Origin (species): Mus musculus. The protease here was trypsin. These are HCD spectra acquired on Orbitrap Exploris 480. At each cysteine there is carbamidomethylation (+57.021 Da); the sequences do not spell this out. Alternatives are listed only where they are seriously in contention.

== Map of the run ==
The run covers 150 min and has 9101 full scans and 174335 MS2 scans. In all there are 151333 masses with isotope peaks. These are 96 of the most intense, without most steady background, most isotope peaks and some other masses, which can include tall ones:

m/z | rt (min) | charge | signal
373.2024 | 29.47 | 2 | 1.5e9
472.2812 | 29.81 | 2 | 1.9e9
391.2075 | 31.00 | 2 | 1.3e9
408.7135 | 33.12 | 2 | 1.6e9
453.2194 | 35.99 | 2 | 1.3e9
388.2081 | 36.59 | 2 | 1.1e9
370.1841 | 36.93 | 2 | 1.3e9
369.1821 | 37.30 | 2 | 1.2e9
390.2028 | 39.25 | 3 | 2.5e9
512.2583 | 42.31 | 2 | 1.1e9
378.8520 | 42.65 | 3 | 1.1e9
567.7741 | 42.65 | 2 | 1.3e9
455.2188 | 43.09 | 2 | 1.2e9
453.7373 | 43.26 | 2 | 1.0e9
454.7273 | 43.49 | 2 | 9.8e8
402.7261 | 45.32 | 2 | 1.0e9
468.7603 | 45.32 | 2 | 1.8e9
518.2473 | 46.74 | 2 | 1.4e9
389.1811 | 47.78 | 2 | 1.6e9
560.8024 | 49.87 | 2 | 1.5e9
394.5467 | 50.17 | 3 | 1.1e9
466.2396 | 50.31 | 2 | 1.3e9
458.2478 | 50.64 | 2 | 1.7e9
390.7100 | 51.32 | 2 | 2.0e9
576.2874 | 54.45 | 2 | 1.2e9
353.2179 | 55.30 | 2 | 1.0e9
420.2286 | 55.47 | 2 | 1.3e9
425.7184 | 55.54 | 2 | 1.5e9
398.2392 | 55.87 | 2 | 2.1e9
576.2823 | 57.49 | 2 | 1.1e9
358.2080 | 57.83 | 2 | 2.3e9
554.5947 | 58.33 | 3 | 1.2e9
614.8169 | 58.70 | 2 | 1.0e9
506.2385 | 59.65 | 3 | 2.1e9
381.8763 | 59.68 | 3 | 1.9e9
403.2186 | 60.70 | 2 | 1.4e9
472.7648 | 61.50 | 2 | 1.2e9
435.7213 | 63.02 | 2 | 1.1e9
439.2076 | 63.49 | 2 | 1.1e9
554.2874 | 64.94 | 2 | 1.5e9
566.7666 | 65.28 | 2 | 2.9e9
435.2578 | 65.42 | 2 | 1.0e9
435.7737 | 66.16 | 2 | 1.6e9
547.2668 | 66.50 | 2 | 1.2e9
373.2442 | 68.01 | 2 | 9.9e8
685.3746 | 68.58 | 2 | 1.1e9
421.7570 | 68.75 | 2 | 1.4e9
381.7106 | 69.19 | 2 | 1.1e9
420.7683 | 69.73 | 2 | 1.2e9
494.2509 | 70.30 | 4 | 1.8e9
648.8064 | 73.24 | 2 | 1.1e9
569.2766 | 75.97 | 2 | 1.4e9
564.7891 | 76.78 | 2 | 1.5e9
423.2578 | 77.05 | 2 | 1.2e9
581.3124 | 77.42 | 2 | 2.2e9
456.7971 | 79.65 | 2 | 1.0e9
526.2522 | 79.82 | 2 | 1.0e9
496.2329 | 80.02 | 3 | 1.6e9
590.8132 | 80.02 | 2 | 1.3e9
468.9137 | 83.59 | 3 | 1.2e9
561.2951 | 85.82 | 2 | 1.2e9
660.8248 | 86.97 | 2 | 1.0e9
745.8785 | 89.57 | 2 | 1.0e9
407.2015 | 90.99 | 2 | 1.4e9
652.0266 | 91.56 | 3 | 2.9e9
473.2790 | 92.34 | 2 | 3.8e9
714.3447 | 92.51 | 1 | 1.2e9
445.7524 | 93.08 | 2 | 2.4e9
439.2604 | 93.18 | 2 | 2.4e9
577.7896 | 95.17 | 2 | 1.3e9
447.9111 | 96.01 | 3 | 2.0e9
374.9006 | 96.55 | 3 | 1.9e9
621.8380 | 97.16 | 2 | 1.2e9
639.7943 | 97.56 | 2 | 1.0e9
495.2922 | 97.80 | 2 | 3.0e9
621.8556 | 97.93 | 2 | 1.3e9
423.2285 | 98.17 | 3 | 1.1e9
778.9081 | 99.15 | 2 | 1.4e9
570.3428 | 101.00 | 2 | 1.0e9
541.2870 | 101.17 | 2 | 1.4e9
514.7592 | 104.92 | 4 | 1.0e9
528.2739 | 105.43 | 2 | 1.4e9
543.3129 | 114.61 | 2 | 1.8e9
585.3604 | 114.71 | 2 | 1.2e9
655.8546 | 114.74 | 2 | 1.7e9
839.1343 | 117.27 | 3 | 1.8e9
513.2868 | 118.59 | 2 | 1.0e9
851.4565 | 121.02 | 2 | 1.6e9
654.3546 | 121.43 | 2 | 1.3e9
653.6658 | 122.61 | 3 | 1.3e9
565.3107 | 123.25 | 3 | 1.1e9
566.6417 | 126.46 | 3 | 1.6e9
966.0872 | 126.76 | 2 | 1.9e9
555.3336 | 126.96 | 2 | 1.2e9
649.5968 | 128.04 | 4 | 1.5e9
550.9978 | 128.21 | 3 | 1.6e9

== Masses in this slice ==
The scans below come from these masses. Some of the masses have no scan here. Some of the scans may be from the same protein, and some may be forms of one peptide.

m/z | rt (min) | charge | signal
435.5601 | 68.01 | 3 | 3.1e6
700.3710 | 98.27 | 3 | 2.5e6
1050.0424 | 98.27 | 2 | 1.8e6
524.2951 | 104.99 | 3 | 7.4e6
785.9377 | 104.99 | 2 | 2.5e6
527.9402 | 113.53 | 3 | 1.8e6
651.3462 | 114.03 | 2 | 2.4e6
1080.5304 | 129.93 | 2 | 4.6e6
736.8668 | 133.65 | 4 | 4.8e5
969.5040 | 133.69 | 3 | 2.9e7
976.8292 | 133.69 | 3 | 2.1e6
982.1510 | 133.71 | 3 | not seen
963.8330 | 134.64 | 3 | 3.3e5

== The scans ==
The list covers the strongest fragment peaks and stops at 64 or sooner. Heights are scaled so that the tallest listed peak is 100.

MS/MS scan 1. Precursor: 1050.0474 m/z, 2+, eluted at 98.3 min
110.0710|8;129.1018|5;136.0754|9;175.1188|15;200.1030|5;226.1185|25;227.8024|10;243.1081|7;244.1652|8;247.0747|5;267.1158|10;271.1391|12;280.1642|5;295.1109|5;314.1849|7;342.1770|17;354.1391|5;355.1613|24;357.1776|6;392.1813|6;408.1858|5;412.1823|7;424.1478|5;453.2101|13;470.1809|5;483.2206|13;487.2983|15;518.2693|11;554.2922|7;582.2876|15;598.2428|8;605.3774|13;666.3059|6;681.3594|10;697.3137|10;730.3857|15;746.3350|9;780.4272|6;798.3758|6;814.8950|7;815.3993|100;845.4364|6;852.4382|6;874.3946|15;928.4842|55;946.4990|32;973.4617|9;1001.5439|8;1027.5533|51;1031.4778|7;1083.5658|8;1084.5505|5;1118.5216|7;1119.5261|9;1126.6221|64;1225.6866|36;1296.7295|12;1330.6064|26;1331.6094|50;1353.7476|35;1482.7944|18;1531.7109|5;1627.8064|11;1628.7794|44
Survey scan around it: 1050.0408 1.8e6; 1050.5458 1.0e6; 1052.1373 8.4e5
Sequence: IYDPQEGAVVVLPAESQQR - 0.90
From: Testis-expressed protein 10 (Tex10, Q3URQ0)
Peak labels: 175.12 y1; 518.27 y4; 815.40 y7; 928.48 y8; 1027.55 y9; 1126.62 y10; 1225.69 y11; 1296.73 y12; 1353.75 y13; 1482.79 y14; 392.18 b3; 746.34 b6; 874.39 b8; 973.46 b9; 798.38 y7-NH3; 226.12 int. PQ; 355.16 int. PQE; 357.18 int. EGAV; 412.18 int. PQEG; 483.22 int. PQEGA; 582.29 int. PQEGAV; 136.08 immonium Y

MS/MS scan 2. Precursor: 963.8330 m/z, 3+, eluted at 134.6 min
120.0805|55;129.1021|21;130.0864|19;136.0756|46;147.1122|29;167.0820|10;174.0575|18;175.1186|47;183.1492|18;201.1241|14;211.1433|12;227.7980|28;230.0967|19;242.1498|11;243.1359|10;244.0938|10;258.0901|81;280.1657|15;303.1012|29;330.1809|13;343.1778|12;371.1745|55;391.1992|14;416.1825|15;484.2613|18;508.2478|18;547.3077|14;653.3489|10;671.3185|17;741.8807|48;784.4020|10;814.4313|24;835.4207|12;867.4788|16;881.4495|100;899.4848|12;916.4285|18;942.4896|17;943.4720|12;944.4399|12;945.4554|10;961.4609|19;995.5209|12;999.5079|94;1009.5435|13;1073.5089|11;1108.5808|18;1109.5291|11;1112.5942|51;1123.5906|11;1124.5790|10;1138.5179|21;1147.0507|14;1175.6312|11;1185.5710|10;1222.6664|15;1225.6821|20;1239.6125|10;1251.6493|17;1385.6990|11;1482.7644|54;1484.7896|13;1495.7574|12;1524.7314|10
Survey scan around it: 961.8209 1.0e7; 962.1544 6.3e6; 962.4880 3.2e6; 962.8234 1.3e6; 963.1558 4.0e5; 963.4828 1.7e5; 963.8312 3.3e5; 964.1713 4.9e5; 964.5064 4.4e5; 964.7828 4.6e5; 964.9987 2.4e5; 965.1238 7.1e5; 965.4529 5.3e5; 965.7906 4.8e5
Sequence: GLYGINEDVFLSVPCILGQN(-17.03)GISDVVK - 0.35
From: L-lactate dehydrogenase A chain (Ldha, P06151), if the peptide is right
Peak labels: 147.11 y1; 547.31 y5; 814.43 y8; 942.49 y9; 999.51 y10; 1112.59 y11; 1225.68 y12; 1385.70 y13; 1482.76 y14; 741.88 y14++; 391.20 b4; 961.46 b9; 129.10 y1-H2O; 130.09 y1-NH3; 944.44 b9-NH3; 371.17 int. PCI; 484.26 int. PCIL; 120.08 immonium F; 136.08 immonium Y

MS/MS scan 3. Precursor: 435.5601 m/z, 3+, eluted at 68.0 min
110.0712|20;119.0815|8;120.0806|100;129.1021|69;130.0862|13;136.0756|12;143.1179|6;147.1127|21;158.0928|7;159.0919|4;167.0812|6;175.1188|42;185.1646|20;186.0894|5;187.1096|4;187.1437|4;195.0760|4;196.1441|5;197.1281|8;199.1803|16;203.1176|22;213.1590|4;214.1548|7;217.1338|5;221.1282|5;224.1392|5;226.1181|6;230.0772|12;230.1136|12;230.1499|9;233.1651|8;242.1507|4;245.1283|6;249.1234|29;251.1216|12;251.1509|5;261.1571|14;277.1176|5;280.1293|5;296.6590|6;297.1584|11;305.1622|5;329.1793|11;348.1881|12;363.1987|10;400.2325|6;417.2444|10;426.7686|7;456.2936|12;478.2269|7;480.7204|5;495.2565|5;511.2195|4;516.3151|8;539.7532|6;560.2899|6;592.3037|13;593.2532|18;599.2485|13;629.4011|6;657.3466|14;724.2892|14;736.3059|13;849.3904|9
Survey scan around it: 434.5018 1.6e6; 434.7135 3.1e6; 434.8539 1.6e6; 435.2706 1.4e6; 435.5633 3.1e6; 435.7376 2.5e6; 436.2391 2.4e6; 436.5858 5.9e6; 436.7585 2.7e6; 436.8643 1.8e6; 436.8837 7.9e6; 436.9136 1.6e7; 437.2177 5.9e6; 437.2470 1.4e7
Sequence: LLTQLHYCEK - 0.99
From: Histidine--tRNA ligase, mitochondrial (Hars2, Q99KK9)
Peak labels: 147.11 y1; 599.25 y4; 736.31 y5; 849.39 y6; 539.75 y8++; 129.10 y1-H2O; 130.09 y1-NH3; 480.72 y7-NH3++; 199.18 a2; 110.07 immonium H; 136.08 immonium Y

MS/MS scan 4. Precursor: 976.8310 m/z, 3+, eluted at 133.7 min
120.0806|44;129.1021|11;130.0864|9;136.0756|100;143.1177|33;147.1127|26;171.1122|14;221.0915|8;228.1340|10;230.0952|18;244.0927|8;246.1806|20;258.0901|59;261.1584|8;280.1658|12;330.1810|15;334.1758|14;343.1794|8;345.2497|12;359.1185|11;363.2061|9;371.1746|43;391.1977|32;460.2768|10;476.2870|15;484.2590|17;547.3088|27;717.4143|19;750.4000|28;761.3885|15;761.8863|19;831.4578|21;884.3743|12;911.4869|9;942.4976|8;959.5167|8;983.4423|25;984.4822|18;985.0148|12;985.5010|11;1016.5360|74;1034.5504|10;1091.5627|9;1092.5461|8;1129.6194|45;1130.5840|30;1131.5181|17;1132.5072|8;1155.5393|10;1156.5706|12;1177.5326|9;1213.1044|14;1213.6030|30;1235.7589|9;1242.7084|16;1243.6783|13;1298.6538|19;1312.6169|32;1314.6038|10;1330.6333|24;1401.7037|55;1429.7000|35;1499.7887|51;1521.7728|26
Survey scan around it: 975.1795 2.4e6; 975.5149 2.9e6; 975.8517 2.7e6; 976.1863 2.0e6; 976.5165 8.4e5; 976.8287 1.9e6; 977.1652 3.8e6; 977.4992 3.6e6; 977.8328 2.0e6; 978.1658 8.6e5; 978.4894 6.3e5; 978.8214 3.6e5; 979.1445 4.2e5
Sequence: GLYGINEDVFLSVPCILGQNGISDVVK + a sodium ion in place of a proton (+21.982 Da) (site open) - 0.90
From: L-lactate dehydrogenase A chain (Ldha, P06151)
Peak labels: 147.11 y1; 246.18 y2; 345.25 y3; 460.28 y4; 547.31 y5; 717.41 y7; 831.46 y8; 959.52 y9; 1016.54 y10; 1129.62 y11; 1242.71 y12; 1499.79 y14; 750.40 y14++; 1091.56 y20++; 1213.10 y22++; 171.11 b2; 334.18 b3; 391.20 b4; 884.37 b8; 983.44 b9; 1330.63 b12; 1429.70 b13; 129.10 y1-H2O; 130.09 y1-NH3; 942.50 y9-NH3; 1312.62 b12-H2O; 143.12 a2; 1401.70 a13; 221.09 int. YG; 228.13 int. IN; 230.10 int. PC-CO; 244.09 int. NE; 258.09 int. PC; 261.16 int. FL; 371.17 int. PCI; 484.26 int. PCIL; 120.08 immonium F; 136.08 immonium Y; 1213.60 y22++ isotope

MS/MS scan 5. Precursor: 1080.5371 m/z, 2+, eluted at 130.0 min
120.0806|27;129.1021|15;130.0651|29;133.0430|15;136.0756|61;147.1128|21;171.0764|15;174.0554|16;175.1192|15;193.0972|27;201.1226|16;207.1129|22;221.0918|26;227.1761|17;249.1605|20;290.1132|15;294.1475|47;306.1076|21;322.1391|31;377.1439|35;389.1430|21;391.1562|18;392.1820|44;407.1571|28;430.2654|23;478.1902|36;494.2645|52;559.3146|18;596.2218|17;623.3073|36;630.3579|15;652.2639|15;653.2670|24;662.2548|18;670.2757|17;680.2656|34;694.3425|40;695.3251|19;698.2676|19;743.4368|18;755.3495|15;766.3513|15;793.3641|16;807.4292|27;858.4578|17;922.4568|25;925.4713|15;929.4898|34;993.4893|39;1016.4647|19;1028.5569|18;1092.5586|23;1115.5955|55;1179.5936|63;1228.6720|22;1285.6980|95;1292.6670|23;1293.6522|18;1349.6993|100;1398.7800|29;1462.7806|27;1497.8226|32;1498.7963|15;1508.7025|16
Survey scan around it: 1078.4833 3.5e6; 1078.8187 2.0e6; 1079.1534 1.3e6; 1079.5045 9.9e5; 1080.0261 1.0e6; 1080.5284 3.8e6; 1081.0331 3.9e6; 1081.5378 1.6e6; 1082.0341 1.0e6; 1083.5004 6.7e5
Sequence: GYTSW(+31.99)AIGLSVADLAESIM(+15.99)K - 0.90
From: L-lactate dehydrogenase A chain (Ldha, P06151)
Peak labels: 147.11 y1; 294.15 y2; 494.26 y4; 623.31 y5; 694.34 y6; 807.43 y7; 922.46 y8; 993.49 y9; 1092.56 y10; 1179.59 y11; 1292.67 y12; 1349.70 y13; 1462.78 y14; 221.09 b2; 322.14 b3; 129.10 y1-H2O; 430.27 y4-CH4SO; 858.46 y8-CH4SO; 929.49 y9-CH4SO; 1028.56 y10-CH4SO; 1115.60 y11-CH4SO; 1228.67 y12-CH4SO; 1285.70 y13-CH4SO; 1398.78 y14-CH4SO; 391.16 b4-H2O; 680.27 b6-H2O; 193.10 a2; 201.12 int. LS; 290.11 int. W(+31.99)A; 306.11 int. SW(+31.99); 377.14 int. SW(+31.99)A; 389.14 int. TSW(+31.99)-H2O; 407.16 int. TSW(+31.99); 478.19 int. TSW(+31.99)A; 136.08 immonium Y

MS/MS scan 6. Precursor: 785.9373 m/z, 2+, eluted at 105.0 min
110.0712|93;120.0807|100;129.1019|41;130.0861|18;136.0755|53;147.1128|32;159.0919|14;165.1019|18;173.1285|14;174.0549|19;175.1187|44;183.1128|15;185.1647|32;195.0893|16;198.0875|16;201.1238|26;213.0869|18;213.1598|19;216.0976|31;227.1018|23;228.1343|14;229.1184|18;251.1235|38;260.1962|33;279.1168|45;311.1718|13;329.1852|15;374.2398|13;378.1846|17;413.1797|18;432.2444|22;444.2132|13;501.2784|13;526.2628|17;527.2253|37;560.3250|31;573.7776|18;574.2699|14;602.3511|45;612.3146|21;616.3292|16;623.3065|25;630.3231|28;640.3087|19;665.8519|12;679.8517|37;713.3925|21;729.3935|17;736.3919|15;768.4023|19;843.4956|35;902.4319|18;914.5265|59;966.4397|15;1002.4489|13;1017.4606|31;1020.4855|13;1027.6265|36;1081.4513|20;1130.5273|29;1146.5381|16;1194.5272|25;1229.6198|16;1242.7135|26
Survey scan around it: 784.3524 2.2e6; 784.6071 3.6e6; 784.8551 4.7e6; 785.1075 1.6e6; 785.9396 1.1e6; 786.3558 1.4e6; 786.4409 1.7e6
Sequence: LSQSQLALQGLGDLK - 0.90
From: Histidine--tRNA ligase, mitochondrial (Hars2, Q99KK9)
Peak labels: 147.11 y1; 260.20 y2; 432.24 y4; 602.35 y6; 843.50 y8; 914.53 y9; 1027.63 y10; 1242.71 y12; 729.39 y14++; 201.12 b2; 329.19 b3; 129.10 y1-H2O; 130.09 y1-NH3; 713.39 y7-NH3; 183.11 b2-H2O; 311.17 b3-H2O; 526.26 b5-H2O; 173.13 a2; 228.13 int. GLG

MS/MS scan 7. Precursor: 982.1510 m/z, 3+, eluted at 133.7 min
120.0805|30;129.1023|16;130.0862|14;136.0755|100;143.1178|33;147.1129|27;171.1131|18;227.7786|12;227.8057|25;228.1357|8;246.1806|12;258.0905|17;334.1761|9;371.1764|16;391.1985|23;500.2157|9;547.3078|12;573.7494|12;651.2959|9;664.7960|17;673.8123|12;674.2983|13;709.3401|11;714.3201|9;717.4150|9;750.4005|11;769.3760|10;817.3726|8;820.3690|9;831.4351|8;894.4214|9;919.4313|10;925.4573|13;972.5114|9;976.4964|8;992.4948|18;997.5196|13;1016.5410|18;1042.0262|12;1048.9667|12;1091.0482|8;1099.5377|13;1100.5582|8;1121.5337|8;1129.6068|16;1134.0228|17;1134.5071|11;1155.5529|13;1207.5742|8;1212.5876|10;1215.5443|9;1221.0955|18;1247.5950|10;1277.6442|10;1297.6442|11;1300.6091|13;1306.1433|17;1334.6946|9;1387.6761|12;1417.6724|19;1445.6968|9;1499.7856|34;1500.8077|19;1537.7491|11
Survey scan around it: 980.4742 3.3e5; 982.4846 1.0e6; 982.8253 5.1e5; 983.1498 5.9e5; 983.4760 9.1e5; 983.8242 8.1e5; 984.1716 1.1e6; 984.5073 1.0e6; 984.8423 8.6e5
Sequence: no confident match

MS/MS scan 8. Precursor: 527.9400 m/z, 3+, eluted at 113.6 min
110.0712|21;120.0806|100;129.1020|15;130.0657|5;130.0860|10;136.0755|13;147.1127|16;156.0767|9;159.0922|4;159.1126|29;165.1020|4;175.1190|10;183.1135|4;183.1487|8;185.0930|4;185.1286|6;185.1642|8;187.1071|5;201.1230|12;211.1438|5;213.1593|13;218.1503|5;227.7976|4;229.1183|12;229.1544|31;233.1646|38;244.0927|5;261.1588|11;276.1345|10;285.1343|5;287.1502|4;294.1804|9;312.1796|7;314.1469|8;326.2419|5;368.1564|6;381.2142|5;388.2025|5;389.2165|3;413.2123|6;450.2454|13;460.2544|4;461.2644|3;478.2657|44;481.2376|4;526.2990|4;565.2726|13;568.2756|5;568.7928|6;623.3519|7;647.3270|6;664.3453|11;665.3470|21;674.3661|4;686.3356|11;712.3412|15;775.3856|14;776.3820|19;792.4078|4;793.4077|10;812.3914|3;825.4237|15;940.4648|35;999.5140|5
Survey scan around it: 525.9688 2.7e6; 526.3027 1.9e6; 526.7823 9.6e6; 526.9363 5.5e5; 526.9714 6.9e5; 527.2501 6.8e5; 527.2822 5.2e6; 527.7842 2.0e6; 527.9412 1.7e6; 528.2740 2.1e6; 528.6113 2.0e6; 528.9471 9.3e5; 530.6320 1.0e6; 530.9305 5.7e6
Sequence: TEHISPFFPLVSAH - 0.98
From: Testis-expressed protein 10 (Tex10, Q3URQ0)
Peak labels: 156.08 y1; 314.15 y3; 413.21 y4; 526.30 y5; 623.35 y6; 312.18 y6++; 368.16 b3; 481.24 b4; 568.28 b5; 812.39 b7; 450.25 y8-H2O++; 110.07 immonium H; 120.08 immonium F

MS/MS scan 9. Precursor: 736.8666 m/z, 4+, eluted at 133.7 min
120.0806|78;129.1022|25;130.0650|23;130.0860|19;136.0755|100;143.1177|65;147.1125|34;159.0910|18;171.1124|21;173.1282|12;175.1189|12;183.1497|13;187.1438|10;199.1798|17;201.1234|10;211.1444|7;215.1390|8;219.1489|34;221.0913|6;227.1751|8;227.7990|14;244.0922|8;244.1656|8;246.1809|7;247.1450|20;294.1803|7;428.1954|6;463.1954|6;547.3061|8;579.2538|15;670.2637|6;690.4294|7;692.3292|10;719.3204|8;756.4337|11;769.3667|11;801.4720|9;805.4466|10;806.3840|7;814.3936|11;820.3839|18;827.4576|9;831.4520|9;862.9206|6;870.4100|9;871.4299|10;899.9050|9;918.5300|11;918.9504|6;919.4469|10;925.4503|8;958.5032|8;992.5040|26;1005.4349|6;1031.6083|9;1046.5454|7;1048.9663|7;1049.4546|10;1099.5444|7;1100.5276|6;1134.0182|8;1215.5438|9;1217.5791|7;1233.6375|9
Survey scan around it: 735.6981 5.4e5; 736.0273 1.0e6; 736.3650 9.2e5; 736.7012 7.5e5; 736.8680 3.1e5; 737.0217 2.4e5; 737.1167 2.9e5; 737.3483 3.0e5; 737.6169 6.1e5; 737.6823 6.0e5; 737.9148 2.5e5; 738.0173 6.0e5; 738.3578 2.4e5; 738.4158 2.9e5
Sequence: no peptide assigned

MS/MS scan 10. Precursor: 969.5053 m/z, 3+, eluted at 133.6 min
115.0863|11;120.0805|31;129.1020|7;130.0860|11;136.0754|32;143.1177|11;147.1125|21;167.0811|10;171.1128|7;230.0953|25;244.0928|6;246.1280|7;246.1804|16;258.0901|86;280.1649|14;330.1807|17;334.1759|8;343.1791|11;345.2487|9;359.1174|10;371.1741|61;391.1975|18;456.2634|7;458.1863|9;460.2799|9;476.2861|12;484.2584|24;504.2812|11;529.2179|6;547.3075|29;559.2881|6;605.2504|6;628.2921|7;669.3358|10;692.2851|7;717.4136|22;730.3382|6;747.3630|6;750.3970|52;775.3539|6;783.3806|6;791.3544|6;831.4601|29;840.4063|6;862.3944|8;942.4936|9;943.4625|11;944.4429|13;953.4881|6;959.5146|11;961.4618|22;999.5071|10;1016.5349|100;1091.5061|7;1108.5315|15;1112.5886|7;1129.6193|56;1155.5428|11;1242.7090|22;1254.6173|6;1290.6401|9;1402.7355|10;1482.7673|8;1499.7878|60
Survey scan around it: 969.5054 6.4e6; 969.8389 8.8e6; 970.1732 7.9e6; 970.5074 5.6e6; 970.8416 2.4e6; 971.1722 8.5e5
Compared with scan 4, the neutral mass is about 21.98 Da lighter. Recurring here: scan 4's y7, y8, y9, y10, y11, y12, y14 and y14++. Shifted by that mass: scan 4's b8 to 862.39, b9 to 961.46.
Sequence: GLYGINEDVFLSVPCILGQNGISDVVK - 0.99
From: L-lactate dehydrogenase A chain (Ldha, P06151)
Peak labels: 147.11 y1; 246.18 y2; 345.25 y3; 460.28 y4; 547.31 y5; 717.41 y7; 831.46 y8; 959.51 y9; 1016.53 y10; 1129.62 y11; 1242.71 y12; 1402.74 y13; 1499.79 y14; 750.40 y14++; 171.11 b2; 334.18 b3; 391.20 b4; 504.28 b5; 747.36 b7; 862.39 b8; 961.46 b9; 1108.53 b10; 129.10 y1-H2O; 130.09 y1-NH3; 942.49 y9-NH3; 999.51 y10-NH3; 1112.59 y11-NH3; 1482.77 y14-NH3; 730.34 b7-NH3; 944.44 b9-NH3; 1091.51 b10-NH3; 1290.64 b12-H2O; 143.12 a2; 476.29 a5; 230.10 int. PC-CO; 244.09 int. NE; 258.09 int. PC; 359.12 int. NED; 371.17 int. PCI; 458.19 int. NEDV; 484.26 int. PCIL; 669.34 int. PCILGQ; 120.08 immonium F; 136.08 immonium Y

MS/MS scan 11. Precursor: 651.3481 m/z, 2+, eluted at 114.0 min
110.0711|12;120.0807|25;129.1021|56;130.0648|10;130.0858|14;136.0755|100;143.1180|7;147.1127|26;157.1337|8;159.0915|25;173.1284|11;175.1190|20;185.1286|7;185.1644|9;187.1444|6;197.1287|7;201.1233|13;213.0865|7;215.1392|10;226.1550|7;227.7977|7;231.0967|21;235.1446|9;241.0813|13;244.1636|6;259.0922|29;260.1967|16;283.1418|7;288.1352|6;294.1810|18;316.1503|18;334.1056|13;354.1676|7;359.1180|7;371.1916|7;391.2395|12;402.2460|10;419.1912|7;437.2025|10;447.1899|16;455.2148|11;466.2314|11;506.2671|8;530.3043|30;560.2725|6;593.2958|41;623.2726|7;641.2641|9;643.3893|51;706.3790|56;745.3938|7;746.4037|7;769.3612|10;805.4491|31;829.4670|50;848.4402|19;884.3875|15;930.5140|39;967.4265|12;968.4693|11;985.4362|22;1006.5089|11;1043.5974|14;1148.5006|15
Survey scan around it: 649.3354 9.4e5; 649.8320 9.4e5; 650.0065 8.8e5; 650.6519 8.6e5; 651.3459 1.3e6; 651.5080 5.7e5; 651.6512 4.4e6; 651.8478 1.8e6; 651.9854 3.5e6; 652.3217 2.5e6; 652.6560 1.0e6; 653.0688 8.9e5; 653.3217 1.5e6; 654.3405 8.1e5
Sequence: EELTWLQNLR - 0.99
From: Testis-expressed protein 10 (Tex10, Q3URQ0)
Peak labels: 175.12 y1; 402.25 y3; 530.30 y4; 643.39 y5; 829.47 y6; 930.51 y7; 1043.60 y8; 259.09 b2; 241.08 b2-H2O; 354.17 b3-H2O; 455.21 b4-H2O; 231.10 a2; 159.09 immonium W
Further peaks fit a co-eluting peptide: KPGQGWDDTYVLSDMLK [z=3] - 147.11 y1; 226.16 b2; 260.20 y2; 391.24 y3; 506.27 y4; 593.30 y5; 706.38 y6; 769.36 b7; 805.45 y7; 884.39 b8; 985.44 b9; 1148.50 b10

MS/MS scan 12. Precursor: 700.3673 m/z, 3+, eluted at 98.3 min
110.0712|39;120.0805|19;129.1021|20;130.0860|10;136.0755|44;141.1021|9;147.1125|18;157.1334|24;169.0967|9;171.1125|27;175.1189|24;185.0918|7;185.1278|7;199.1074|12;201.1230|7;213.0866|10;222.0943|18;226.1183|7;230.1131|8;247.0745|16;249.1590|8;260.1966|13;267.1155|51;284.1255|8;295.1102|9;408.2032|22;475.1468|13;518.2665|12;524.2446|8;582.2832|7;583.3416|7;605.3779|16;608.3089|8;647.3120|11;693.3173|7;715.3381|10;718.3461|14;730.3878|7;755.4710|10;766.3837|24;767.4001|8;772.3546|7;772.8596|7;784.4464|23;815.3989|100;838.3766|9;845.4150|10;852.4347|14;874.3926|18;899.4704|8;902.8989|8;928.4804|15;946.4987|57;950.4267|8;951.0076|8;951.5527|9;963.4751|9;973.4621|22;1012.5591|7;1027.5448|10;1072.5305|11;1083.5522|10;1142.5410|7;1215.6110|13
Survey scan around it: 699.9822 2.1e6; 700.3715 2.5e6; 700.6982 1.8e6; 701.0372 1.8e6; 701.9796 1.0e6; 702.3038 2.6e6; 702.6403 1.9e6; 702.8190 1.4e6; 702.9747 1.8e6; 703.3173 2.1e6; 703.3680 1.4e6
The same neutral mass as scan 1, at another charge and at about the same time. Shared peaks include that scan's b8, b9, y1, y4, y7, y8 and y9.
Sequence: IYDPQEGAVVVLPAESQQR - 0.90
From: Testis-expressed protein 10 (Tex10, Q3URQ0)
Peak labels: 175.12 y1; 518.27 y4; 647.31 y5; 718.35 y6; 815.40 y7; 408.20 y7++; 928.48 y8; 1027.54 y9; 874.39 b8; 973.46 b9; 1072.53 b10; 249.16 a2; 582.28 int. PQEGAV; 136.08 immonium Y

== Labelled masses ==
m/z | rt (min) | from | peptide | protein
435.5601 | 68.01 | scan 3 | LLTQLHYCEK | Hars2
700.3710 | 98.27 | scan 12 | IYDPQEGAVVVLPAESQQR | Tex10
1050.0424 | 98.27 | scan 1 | IYDPQEGAVVVLPAESQQR | Tex10
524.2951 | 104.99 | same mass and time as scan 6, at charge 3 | LSQSQLALQGLGDLK | Hars2
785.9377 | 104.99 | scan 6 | LSQSQLALQGLGDLK | Hars2
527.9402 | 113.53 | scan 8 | TEHISPFFPLVSAH | Tex10
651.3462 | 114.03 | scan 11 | EELTWLQNLR | Tex10
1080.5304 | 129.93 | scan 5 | GYTSW(+31.99)AIGLSVADLAESIM(+15.99)K | Ldha
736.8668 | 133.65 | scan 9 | no label | -
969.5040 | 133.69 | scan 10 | GLYGINEDVFLSVPCILGQNGISDVVK | Ldha
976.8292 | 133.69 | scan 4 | GLYGINEDVFLSVPCILGQNGISDVVK with a sodium ion in place of a proton (+21.982 Da) (unlocalised) | Ldha
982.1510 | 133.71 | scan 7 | no label | -
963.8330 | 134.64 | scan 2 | GLYGINEDVFLSVPCILGQN(-17.03)GISDVVK (only a guess) | Ldha, if the peptide is right

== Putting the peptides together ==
- Scans 1, 8, 11 and 12: 3 peptides of Testis-expressed protein 10 (Tex10, Q3URQ0). These scans cover residues 131-144, 598-616 and 693-702 of its 928 residues.
- Scans 3 and 6: 2 peptides of Histidine--tRNA ligase, mitochondrial (Hars2, Q99KK9). These scans cover residues 289-303 and 448-457 of its 505 residues.
- Scans 4, 5 and 10: 2 peptides of L-lactate dehydrogenase A chain (Ldha, P06151). These scans cover residues 246-265 and 279-305 of its 332 residues. Scan 2 may belong here too.